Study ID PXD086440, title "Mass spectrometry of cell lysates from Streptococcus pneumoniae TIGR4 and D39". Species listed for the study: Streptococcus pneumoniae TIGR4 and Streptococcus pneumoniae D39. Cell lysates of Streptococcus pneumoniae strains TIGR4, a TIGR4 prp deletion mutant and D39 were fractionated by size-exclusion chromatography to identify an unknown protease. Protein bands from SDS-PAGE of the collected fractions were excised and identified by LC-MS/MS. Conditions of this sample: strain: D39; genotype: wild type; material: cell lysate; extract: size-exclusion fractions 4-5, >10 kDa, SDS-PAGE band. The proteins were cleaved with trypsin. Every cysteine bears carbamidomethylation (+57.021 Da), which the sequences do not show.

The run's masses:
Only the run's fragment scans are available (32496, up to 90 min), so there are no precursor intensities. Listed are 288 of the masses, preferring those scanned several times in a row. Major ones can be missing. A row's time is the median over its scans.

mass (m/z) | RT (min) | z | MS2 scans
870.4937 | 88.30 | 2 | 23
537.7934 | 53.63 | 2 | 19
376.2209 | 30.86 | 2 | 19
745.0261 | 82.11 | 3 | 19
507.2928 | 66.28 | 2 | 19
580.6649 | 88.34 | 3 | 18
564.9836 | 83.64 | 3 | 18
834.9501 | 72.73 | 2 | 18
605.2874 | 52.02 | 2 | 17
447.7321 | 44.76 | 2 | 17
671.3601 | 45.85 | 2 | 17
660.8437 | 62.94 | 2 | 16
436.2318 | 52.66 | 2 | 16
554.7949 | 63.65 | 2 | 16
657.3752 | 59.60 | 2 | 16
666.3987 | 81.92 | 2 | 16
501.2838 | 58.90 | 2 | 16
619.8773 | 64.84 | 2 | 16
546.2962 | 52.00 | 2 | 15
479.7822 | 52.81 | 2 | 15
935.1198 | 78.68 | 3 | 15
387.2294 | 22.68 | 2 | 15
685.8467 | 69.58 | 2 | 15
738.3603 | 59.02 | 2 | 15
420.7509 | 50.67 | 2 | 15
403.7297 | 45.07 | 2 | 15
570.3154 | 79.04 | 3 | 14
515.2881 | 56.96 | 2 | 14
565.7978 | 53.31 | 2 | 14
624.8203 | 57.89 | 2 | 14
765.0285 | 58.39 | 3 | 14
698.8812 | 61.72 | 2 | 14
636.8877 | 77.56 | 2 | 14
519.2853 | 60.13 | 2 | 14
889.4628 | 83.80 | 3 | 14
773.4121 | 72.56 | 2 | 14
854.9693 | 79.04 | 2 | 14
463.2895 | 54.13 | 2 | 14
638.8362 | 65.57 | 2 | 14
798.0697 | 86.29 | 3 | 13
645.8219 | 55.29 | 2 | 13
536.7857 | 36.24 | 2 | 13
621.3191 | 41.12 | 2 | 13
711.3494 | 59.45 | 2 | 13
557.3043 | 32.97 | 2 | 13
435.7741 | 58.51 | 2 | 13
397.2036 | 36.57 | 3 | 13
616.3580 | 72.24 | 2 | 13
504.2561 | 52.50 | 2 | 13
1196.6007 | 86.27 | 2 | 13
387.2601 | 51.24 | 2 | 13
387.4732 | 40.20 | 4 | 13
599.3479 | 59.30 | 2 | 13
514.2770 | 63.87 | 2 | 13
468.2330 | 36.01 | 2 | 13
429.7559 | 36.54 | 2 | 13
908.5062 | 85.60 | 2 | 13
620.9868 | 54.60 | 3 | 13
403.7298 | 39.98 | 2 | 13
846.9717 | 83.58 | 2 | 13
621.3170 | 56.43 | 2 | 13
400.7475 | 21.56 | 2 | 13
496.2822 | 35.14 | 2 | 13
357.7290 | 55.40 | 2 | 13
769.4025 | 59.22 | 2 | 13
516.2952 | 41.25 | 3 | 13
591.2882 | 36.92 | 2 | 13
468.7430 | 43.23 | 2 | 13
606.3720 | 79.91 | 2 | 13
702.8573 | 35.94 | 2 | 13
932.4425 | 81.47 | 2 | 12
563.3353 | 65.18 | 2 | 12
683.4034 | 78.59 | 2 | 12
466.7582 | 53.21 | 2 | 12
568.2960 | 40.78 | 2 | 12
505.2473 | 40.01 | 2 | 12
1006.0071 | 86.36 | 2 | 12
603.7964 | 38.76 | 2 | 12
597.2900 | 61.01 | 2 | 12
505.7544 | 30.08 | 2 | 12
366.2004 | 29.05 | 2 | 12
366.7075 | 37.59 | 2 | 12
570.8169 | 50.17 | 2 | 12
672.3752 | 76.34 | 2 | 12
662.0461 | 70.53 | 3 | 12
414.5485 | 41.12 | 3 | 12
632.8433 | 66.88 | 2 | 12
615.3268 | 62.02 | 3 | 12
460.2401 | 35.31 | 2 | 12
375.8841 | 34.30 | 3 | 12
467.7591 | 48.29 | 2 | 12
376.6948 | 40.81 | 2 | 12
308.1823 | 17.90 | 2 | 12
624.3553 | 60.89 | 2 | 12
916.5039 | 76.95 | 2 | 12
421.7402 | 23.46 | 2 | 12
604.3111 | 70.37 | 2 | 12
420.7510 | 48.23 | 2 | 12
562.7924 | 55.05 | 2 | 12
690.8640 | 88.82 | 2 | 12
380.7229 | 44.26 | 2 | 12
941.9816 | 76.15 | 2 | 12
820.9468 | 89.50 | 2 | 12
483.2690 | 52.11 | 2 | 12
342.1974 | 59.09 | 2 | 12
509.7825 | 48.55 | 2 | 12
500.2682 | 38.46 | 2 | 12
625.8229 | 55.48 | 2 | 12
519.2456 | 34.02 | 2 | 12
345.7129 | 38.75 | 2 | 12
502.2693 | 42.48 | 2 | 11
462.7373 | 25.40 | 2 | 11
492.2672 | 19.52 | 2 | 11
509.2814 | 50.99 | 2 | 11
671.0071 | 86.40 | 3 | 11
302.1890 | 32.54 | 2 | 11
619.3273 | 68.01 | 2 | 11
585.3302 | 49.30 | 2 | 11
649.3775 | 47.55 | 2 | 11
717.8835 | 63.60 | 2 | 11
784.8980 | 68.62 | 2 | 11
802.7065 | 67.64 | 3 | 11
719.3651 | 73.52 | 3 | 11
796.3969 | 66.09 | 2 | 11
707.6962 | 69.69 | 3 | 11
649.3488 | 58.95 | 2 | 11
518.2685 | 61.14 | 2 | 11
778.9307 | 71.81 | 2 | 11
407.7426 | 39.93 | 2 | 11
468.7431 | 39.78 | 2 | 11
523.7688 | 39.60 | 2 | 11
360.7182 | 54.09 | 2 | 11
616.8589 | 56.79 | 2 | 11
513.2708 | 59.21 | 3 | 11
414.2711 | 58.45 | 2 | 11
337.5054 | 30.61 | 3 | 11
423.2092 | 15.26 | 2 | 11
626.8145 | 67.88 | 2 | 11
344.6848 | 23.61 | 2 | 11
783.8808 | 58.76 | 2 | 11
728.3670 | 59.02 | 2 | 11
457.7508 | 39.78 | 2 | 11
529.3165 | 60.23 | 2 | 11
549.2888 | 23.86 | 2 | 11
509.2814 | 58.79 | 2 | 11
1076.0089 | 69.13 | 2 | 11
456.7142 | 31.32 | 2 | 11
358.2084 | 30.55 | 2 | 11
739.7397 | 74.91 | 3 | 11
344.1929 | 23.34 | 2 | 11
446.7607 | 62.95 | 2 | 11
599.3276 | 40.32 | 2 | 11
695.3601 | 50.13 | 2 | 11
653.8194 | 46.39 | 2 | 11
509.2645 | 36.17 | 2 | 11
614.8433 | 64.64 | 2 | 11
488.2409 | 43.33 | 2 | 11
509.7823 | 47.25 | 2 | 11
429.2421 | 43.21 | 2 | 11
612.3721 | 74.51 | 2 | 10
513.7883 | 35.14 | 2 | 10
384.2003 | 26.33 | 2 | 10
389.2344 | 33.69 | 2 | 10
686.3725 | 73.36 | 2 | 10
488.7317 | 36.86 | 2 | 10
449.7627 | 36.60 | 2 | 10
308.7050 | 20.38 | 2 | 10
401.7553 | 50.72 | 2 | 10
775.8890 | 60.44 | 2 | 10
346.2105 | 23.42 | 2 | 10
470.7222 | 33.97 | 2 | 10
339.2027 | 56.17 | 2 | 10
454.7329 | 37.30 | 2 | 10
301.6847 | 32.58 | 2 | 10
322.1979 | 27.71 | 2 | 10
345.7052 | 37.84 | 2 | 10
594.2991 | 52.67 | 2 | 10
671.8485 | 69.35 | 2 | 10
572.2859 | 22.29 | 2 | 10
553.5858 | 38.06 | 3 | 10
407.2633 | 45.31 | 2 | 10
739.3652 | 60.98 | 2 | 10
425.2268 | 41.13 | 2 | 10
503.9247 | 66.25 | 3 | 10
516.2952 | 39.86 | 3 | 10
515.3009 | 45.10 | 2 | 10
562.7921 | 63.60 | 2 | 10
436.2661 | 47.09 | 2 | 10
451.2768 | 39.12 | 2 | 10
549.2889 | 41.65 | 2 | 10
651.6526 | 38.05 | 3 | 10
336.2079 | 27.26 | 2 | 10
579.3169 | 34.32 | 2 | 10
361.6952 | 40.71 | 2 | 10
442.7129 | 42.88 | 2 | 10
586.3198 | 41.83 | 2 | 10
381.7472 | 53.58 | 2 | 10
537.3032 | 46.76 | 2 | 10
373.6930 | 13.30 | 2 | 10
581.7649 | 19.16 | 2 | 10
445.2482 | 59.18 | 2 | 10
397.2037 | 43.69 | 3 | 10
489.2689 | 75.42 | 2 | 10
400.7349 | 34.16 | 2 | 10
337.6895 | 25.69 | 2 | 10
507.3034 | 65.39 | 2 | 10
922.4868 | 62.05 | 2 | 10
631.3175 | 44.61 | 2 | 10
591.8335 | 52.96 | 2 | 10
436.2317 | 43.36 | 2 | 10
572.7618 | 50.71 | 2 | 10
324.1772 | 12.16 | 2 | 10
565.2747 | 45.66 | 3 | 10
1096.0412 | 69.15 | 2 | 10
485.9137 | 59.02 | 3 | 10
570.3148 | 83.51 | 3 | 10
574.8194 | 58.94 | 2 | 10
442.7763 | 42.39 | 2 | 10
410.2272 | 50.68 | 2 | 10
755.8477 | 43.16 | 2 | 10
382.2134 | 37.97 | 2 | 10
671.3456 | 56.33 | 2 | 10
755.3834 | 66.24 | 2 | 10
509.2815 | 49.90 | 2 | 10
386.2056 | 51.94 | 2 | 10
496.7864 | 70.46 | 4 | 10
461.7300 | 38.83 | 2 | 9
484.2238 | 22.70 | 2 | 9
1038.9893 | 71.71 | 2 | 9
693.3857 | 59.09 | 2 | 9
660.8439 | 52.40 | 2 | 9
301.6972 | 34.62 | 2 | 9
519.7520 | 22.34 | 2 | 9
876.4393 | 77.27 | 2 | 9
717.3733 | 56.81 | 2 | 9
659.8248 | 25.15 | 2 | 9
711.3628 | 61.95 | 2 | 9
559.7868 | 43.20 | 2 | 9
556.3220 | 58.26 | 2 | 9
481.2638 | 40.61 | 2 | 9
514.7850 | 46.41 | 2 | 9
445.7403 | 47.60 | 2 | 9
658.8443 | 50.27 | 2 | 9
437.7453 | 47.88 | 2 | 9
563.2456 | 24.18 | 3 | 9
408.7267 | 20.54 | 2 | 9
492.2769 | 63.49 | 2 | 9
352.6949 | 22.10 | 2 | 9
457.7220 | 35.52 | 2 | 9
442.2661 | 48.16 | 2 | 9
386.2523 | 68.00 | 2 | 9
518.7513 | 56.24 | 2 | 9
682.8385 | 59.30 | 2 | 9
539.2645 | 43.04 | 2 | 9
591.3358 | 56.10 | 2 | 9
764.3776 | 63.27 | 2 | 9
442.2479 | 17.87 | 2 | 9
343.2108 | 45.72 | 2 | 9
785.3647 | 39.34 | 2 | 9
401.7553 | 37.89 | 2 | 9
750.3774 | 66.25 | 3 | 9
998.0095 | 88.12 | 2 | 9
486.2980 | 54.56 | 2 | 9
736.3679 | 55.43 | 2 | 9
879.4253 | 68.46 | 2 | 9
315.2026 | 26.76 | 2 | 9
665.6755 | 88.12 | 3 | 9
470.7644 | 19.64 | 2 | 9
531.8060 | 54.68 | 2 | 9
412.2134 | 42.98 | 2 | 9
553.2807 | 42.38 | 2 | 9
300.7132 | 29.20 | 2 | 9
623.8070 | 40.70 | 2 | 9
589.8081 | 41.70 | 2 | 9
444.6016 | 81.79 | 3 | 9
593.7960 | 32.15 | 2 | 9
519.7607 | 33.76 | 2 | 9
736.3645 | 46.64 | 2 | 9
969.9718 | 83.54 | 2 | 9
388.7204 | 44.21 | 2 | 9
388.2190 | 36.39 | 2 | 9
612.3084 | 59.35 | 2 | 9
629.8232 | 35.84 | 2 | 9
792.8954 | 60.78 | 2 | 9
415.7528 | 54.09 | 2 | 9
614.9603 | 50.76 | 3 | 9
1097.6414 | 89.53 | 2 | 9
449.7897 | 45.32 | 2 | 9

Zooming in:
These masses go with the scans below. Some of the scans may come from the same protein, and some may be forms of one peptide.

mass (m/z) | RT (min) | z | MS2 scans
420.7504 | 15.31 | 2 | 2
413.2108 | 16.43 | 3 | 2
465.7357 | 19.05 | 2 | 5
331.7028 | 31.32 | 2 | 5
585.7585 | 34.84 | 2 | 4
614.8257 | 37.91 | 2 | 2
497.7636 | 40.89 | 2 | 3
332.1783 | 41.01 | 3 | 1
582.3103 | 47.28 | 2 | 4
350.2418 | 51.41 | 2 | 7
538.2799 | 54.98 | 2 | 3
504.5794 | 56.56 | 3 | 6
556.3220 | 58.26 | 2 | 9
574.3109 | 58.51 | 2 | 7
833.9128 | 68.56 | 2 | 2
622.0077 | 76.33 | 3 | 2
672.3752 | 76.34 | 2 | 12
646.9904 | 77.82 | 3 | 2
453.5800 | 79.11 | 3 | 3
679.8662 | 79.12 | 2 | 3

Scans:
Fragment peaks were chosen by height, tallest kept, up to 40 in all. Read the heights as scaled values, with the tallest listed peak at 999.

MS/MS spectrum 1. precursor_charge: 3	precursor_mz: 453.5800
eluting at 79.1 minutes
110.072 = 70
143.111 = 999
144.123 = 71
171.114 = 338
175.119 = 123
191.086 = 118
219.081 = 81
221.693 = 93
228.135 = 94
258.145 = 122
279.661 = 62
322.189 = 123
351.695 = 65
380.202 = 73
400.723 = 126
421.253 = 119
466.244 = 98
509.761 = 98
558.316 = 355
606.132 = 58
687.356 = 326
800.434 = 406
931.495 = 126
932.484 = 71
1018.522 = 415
Best match: VAGISMLEHVFR (confidence 99%)
Matched peaks: imm H 110.072, b2 171.114, y1 175.119, int(SM-CO) 191.086, int(SM) 219.081, b3 228.135, int(GIS) 258.145, y4++ 279.661, y2 322.189, y6++ 400.723, y3 421.253, y7++ 466.244, y8++ 509.761, y4 558.316, y5 687.356, y6 800.434, y7 931.495, y8 1018.522

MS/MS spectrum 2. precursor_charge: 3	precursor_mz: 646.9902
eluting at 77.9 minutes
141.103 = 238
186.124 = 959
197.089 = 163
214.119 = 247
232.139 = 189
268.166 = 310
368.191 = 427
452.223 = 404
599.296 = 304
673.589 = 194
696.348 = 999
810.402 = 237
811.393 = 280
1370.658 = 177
Best match: NVATILTAETDNPFGYGR (confidence 90%)
Matched peaks: a2 186.124, b2-NH3 197.089, b2 214.119, y2 232.139, b4-H2O 368.191, y4 452.223, y5 599.296, y6 696.348, y7 810.402

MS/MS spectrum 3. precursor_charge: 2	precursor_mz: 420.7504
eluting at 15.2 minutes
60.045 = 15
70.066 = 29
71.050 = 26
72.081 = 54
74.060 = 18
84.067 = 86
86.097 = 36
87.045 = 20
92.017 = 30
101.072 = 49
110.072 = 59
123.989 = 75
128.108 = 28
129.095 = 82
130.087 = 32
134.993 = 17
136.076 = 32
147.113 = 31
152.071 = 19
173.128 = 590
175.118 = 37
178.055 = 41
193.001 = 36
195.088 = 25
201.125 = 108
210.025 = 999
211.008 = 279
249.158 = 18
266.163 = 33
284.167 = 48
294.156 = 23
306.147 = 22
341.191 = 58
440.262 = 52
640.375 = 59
Best match: TVTVVGHK (confidence 99%)
Matched peaks: imm V 72.081, a1 74.060, imm H 110.072, y1-NH3 130.087, y1 147.113, a2 173.128, b2 201.125, y2-H2O 266.163, y2 284.167, int(VGH) 294.156, y3 341.191, y4 440.262, y6 640.375

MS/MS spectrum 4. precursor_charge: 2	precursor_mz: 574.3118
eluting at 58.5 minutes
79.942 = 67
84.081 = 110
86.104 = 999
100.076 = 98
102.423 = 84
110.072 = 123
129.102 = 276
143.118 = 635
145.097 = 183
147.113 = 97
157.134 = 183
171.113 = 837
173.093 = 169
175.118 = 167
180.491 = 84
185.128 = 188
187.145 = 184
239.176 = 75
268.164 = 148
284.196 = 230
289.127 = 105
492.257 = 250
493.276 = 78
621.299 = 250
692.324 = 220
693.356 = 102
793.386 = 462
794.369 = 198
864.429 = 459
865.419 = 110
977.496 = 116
Best match: VALATAESVMR (confidence 99%)
Matched peaks: a2 143.118, int(AT-CO) 145.097, int(AL-CO) 157.134, b2 171.113, int(AT) 173.093, y1 175.118, int(AL) 185.128, b3 284.196, y2-NH3 289.127, y4 492.257, y5 621.299, y7 793.386, y8 864.429, y9 977.496

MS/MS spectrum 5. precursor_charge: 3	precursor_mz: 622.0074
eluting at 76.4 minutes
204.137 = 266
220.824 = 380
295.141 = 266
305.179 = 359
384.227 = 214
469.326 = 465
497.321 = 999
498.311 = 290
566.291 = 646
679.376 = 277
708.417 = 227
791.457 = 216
Best match: RLNIPNTATGFIGGFTGK (confidence 90%)
Matched peaks: y2 204.137, y3 305.179, a4 469.326, b4 497.321, y6 566.291, y7 679.376, b6 708.417, b7-H2O 791.457

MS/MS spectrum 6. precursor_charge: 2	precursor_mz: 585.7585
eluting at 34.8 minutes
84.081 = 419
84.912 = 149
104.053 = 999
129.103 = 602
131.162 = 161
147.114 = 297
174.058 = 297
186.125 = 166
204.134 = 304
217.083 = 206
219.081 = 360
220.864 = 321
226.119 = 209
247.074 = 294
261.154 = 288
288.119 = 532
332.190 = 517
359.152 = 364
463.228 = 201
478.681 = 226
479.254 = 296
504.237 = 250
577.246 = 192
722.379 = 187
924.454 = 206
Best match: MDSDDKFAGGK (confidence 99%)
Matched peaks: imm K-NH3 84.081, imm M 104.053, y1-H2O 129.103, y1 147.114, y2 204.134, a2 219.081, b2 247.074, y3 261.154, y4 332.190, int(DDK) 359.152, y5 479.254, precursor-NH3++ 577.246, y7 722.379, y9 924.454

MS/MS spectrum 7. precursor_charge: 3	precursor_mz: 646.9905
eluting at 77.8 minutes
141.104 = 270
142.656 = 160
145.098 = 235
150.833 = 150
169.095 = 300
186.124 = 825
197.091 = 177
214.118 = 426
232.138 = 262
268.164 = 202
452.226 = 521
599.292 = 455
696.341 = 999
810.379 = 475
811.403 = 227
Same precursor as scan 2 and at about the same time. Recurring here: scan 2's b2, y2, y4, y5 and y6.
Best match: NVATILTAETDNPFGYGR (confidence 90%)
Matched peaks: a2 186.124, b2-NH3 197.091, b2 214.118, y2 232.138, y4 452.226, y5 599.292, y6 696.341, y7 810.379

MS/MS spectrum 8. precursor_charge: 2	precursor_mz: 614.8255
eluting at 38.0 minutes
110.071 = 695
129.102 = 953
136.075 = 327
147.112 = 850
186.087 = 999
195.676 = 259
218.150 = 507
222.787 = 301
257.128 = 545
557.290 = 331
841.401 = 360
Best match: ANAYGHGAVAVAK (confidence 90%)
Matched peaks: imm H 110.071, y1-H2O 129.102, imm Y 136.075, y1 147.112, b2 186.087, y2 218.150, b3 257.128, b9 841.401

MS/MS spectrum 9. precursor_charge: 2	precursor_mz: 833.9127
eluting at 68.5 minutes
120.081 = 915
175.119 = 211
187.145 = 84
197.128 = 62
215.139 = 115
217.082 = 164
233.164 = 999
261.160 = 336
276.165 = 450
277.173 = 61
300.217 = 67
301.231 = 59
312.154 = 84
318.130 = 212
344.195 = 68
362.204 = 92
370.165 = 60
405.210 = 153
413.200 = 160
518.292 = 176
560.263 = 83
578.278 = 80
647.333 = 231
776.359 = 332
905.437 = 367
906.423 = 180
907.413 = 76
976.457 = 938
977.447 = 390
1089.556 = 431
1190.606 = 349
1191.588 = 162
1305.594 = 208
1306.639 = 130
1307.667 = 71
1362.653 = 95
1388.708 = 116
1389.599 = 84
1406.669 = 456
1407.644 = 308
Best match: FITDTLAEEEIETR (confidence 99%)
Matched peaks: imm F 120.081, y1 175.119, int(IT-CO) 187.145, int(IT-H2O) 197.128, int(IT) 215.139, int(TD) 217.082, a2 233.164, b2 261.160, y2 276.165, int(TDT) 318.130, b3-H2O 344.195, b3 362.204, y3 405.210, y4 518.292, b5-H2O 560.263, b5 578.278, y5 647.333, y7 905.437, y8 976.457, y9 1089.556, y10 1190.606, y11 1305.594, y12 1406.669

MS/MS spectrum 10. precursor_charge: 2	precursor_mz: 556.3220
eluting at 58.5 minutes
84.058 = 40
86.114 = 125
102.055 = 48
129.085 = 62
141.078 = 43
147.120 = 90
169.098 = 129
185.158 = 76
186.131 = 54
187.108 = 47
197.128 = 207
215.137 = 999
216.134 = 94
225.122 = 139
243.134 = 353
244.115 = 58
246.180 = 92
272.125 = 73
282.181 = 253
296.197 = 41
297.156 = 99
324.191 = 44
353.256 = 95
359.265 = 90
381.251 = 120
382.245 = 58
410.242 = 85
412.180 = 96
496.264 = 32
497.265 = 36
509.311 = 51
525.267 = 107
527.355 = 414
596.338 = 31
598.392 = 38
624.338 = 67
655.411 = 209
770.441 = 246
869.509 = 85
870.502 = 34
Best match: ELVDGAPALVK (confidence 99%)
Matched peaks: a1 102.055, int(AP) 169.098, a2 215.137, b2-H2O 225.122, b2 243.134, y2 246.180, int(VDG) 272.125, int(PAL) 282.181, int(GAPA) 297.156, b3-H2O 324.191, y3 359.265, int(PALV) 381.251, y5 527.355, y6 598.392, y7 655.411, y8 770.441, y9 869.509

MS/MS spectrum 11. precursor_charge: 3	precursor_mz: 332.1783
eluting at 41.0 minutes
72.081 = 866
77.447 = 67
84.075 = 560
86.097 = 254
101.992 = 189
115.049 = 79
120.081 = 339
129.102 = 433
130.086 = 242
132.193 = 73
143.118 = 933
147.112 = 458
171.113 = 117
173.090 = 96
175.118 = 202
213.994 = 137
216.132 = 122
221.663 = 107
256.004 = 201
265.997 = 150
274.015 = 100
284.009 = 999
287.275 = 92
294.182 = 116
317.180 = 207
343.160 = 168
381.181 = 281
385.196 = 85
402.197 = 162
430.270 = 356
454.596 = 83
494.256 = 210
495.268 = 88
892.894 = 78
Best match: SKDAVEAFK (confidence 99%)
Matched peaks: imm V 72.081, imm F 120.081, y1-H2O 129.102, y1-NH3 130.086, y1 147.112, b2 216.132, y2 294.182, b4 402.197, y4 494.256

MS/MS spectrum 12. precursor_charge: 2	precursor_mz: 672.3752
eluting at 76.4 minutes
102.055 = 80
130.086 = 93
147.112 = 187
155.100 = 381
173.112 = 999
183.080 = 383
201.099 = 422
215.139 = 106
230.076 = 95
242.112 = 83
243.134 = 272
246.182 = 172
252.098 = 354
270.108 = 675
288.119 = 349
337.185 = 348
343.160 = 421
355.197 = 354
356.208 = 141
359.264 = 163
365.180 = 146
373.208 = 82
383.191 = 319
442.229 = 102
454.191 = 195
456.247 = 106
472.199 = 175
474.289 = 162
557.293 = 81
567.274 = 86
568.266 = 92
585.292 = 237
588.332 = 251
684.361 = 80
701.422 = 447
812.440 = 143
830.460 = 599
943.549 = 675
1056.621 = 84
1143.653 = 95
Best match: EASILELNDLVK (confidence 99%)
Matched peaks: a1 102.055, y1-NH3 130.086, y1 147.112, int(LE-CO) 215.139, int(ND) 230.076, int(LE) 243.134, y2 246.182, b3-H2O 270.108, b3 288.119, int(LND) 343.160, y3 359.264, b4-H2O 383.191, int(NDLV) 442.229, int(LNDL) 456.247, int(ELND) 472.199, y4 474.289, y5 588.332, y6 701.422, y7-H2O 812.440, y7 830.460, y8 943.549, y9 1056.621, y10 1143.653

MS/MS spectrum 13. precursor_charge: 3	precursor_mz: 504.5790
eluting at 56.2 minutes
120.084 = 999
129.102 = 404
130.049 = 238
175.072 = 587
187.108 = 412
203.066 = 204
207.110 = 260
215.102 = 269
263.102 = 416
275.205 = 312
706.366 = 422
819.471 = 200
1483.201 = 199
Best match: DSFDVELTSAGDKK (confidence 90%)
Matched peaks: y1-H2O 129.102, a2 175.072, y3-NH3++ 187.108, b2 203.066, int(DV) 215.102, int(FD) 263.102, y2 275.205, y7 706.366, y8 819.471

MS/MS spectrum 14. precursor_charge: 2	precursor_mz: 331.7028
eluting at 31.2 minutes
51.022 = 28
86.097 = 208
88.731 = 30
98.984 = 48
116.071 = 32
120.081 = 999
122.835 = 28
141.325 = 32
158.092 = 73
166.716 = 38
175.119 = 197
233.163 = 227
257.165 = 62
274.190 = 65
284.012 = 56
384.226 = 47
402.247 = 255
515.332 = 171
Best match: no peptide assigned

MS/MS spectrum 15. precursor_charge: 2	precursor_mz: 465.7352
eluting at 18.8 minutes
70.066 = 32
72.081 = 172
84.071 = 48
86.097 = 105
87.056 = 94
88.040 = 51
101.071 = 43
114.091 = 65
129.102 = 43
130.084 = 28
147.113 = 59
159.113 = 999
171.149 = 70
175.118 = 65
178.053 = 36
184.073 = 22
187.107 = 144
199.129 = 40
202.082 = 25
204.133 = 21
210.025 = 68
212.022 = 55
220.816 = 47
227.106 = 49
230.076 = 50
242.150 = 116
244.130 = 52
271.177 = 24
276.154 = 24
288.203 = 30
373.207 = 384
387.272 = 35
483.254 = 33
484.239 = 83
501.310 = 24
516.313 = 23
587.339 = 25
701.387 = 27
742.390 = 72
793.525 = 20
Best match: NDNAEVLR (confidence 99%)
Matched peaks: imm V 72.081, imm L/I 86.097, a1 87.056, imm D 88.040, y1 175.118, a2 202.082, b2 230.076, y2-NH3 271.177, y2 288.203, y3 387.272, y4 516.313, y5 587.339, y6 701.387

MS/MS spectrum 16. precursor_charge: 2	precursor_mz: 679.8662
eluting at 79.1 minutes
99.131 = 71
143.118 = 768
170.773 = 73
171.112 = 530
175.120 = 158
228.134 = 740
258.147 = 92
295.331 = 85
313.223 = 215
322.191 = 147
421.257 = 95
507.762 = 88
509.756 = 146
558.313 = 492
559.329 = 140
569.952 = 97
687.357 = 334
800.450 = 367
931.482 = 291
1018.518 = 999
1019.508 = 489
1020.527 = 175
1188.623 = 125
Same neutral mass as scan 1, in a different charge state and at about the same time. The peaks in common include that scan's y2, y3, y4, y5, y6, y7, y8 and y8++.
Best match: VAGISMLEHVFR (confidence 99%)
Matched peaks: a2 143.118, b2 171.112, y1 175.120, b3 228.134, int(GIS) 258.147, y2 322.191, y3 421.257, y8++ 509.756, y4 558.313, y5 687.357, y6 800.450, y7 931.482, y8 1018.518, y10 1188.623

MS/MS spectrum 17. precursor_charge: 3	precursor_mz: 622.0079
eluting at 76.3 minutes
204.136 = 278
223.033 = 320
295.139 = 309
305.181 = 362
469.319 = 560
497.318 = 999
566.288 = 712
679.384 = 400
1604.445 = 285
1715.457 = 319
The same precursor as scan 5 and at about the same time. Shared peaks include that scan's b4, y2, y3, y6 and y7.
Best match: RLNIPNTATGFIGGFTGK (confidence 90%)
Matched peaks: y2 204.136, y3 305.181, b4 497.318, y6 566.288, y7 679.384

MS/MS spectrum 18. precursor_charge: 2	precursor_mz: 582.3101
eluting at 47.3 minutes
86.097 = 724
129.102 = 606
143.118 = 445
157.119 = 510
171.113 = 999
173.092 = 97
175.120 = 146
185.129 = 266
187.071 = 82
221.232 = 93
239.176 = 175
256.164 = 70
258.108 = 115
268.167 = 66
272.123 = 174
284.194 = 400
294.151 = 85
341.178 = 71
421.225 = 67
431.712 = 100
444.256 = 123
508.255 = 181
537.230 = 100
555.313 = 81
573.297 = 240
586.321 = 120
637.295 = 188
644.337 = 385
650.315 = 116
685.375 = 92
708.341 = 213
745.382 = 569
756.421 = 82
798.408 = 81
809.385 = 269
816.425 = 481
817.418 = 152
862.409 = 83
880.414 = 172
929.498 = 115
Against scan 4, this peptide measures about 16.00 Da heavier. Shared peaks include that scan's b2, b3 and y1. Shifted by that mass: scan 4's y4 to 508.255, y5 to 637.295, y7 to 809.385, y8 to 880.414.
Best match: VALATAESVM(+15.99)R (confidence 99%)
Matched peaks: imm L/I 86.097, a2 143.118, b2 171.113, int(AT) 173.092, y1 175.120, int(AL) 185.129, int(ALA) 256.164, b3 284.194, y3 421.225, y8-H2O++ 431.712, y4-CH4SO 444.256, y4 508.255, precursor-H2O++ 573.297, y5 637.295, y6-CH4SO 644.337, y6 708.341, y7-CH4SO 745.382, y7 809.385, y8-CH4SO 816.425, y8-H2O 862.409, y8 880.414

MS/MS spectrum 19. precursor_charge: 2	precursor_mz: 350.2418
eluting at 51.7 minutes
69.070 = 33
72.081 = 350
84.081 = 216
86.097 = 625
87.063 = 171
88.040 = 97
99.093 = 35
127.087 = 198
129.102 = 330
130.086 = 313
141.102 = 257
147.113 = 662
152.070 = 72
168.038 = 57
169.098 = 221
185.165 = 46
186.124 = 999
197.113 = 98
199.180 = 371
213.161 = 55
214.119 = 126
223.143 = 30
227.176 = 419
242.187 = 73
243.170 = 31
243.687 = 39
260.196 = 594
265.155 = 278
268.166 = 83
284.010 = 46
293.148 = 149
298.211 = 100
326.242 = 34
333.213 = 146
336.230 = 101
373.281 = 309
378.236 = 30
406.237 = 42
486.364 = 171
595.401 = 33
Best match: unassigned

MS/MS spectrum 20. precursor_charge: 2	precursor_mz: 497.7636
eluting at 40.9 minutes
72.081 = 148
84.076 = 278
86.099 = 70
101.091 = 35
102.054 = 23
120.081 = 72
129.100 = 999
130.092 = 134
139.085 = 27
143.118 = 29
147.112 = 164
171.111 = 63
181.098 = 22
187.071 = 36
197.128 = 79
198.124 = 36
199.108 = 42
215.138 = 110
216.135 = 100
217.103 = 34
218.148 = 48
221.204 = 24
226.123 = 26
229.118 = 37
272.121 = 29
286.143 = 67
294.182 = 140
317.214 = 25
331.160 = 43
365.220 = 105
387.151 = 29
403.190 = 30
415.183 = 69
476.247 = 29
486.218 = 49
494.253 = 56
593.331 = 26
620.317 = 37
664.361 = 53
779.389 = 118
The same neutral mass as scan 11, at another charge and at about the same time. The peaks in common include that scan's b2, y1, y2 and y4.
Best match: SKDAVEAFK (confidence 99%)
Matched peaks: imm V 72.081, imm E 102.054, imm F 120.081, y1-H2O 129.100, y1 147.112, b2-H2O 198.124, b2-NH3 199.108, b2 216.135, y2 294.182, b3 331.160, y3 365.220, int(DAVE) 415.183, y4-H2O 476.247, y4 494.253, y5 593.331, y6 664.361, y7 779.389

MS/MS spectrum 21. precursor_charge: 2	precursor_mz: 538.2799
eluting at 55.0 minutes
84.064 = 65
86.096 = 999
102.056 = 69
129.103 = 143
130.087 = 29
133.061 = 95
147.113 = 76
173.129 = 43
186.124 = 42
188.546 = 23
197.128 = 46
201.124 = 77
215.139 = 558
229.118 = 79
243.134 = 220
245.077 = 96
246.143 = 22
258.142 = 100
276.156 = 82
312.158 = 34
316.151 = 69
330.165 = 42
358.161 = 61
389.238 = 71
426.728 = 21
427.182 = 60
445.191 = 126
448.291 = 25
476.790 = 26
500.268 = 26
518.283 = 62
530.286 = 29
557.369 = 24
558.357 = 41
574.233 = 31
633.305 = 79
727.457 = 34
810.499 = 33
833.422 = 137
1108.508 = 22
Best match: LESLDEIEK (confidence 99%)
Matched peaks: imm L/I 86.096, imm E 102.056, y1-H2O 129.103, y1-NH3 130.087, y1 147.113, int(SL-CO) 173.129, int(SL) 201.124, a2 215.139, int(LD) 229.118, b2 243.134, int(DE) 245.077, y2-H2O 258.142, y2 276.156, b3-H2O 312.158, int(SLD) 316.151, b3 330.165, int(LDE) 358.161, y3 389.238, int(ESLD) 445.191, y4-H2O 500.268, y4 518.283, y5 633.305, y7 833.422

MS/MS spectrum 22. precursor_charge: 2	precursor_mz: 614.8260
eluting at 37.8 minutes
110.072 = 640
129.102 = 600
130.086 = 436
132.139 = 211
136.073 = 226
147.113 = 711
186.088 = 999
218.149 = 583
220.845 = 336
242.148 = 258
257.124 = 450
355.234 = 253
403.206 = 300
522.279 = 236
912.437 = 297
Same precursor as scan 8 and at about the same time. Recurring here: scan 8's b2, b3, y1 and y2.
Best match: ANAYGHGAVAVAK (confidence 90%)
Matched peaks: imm H 110.072, y1-H2O 129.102, y1-NH3 130.086, imm Y 136.073, y1 147.113, b2 186.088, y2 218.149, int(AVA) 242.148, b3 257.124, y11++ 522.279, b10 912.437

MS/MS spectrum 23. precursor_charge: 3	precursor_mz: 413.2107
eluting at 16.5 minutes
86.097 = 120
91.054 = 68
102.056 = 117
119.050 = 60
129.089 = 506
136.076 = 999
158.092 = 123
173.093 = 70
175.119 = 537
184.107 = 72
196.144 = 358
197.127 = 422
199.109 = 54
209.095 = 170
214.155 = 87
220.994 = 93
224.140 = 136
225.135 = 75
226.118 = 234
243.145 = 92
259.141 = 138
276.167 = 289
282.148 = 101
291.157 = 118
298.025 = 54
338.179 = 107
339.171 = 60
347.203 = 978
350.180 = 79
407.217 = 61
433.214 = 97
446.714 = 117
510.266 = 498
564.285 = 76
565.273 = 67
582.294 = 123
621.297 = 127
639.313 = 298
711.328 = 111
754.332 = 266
Best match: QINKDEYATR (confidence 99%)
Matched peaks: imm L/I 86.097, imm E 102.056, imm Y 136.076, y1-NH3 158.092, int(AT) 173.093, y1 175.119, a2 214.155, b2-H2O 224.140, int(NK) 243.145, y2-NH3 259.141, y2 276.167, b5-H2O++ 291.157, b3-H2O 338.179, y3 347.203, y4 510.266, y5-H2O 621.297, y5 639.313, b6-NH3 711.328, y6 754.332

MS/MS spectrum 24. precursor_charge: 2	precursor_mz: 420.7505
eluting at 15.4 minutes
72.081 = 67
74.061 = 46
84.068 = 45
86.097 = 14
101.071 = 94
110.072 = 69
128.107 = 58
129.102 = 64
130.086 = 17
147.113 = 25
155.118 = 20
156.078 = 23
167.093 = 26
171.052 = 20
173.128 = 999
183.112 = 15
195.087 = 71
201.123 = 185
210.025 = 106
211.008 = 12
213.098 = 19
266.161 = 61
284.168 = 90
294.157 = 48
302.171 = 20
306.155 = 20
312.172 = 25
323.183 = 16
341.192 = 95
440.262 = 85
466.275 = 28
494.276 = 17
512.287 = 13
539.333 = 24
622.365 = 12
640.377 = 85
The same precursor as scan 3 and at about the same time. Recurring here: that scan's b2, y1, y2, y3, y4 and y6.
Best match: TVTVVGHK (confidence 99%)
Matched peaks: imm V 72.081, a1 74.061, imm H 110.072, y1-H2O 129.102, y1-NH3 130.086, y1 147.113, int(GH-CO) 167.093, a2 173.128, b2-H2O 183.112, int(GH) 195.087, b2 201.123, y2-H2O 266.161, y2 284.168, int(VGH) 294.157, b3 302.171, y3-H2O 323.183, y3 341.192, y4 440.262, y5 539.333, y6-H2O 622.365, y6 640.377

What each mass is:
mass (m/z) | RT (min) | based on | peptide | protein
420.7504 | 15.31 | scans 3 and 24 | TVTVVGHK | glmU
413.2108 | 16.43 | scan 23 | QINKDEYATR | glmU
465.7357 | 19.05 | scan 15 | NDNAEVLR | glmU
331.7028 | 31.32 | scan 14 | unknown | -
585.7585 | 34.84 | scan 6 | MDSDDKFAGGK | Tagatose-6-phosphate kinase (A0A0H2ZPQ7)
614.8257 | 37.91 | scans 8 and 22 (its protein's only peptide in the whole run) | ANAYGHGAVAVAK | alr (rests on one peptide)
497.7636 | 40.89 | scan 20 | SKDAVEAFK | Tagatose-6-phosphate kinase (A0A0H2ZPQ7)
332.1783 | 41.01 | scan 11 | SKDAVEAFK | Tagatose-6-phosphate kinase (A0A0H2ZPQ7)
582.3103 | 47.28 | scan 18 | VALATAESVM(+15.99)R | glmU
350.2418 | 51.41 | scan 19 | unknown | -
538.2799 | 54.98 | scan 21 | LESLDEIEK | Tagatose-6-phosphate kinase (A0A0H2ZPQ7)
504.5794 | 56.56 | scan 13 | DSFDVELTSAGDKK | rplL
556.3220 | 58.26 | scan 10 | ELVDGAPALVK | rplL
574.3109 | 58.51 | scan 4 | VALATAESVMR | glmU
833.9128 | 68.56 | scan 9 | FITDTLAEEEIETR | Tagatose-6-phosphate kinase (A0A0H2ZPQ7)
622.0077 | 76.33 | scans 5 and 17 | RLNIPNTATGFIGGFTGK | Tagatose-6-phosphate kinase (A0A0H2ZPQ7)
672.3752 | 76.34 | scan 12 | EASILELNDLVK | rplL
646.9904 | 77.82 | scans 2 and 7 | NVATILTAETDNPFGYGR | glmU
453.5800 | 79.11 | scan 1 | VAGISMLEHVFR | glmU
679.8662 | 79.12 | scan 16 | VAGISMLEHVFR | glmU

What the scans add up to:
- Scans 1, 2, 3, 4, 7, 15, 16, 18, 23 and 24: 6 peptides of Bifunctional protein GlmU (glmU, Q04KU2). These scans cover residues 27-38, 48-55, 123-140, 144-151, 230-240 and 442-451 of its 459 residues.
- Scans 5, 6, 9, 11, 17, 20 and 21: 5 peptides of Tagatose-6-phosphate kinase (SPD_0772, A0A0H2ZPQ7). These scans cover residues 28-38, 48-79, 193-201 and 262-270 of its 303 residues.
- Scans 10, 12 and 13: 3 peptides of Large ribosomal subunit protein bL12 (rplL, Q04JZ4). These scans cover residues 14-25, 54-67 and 87-97 of its 122 residues.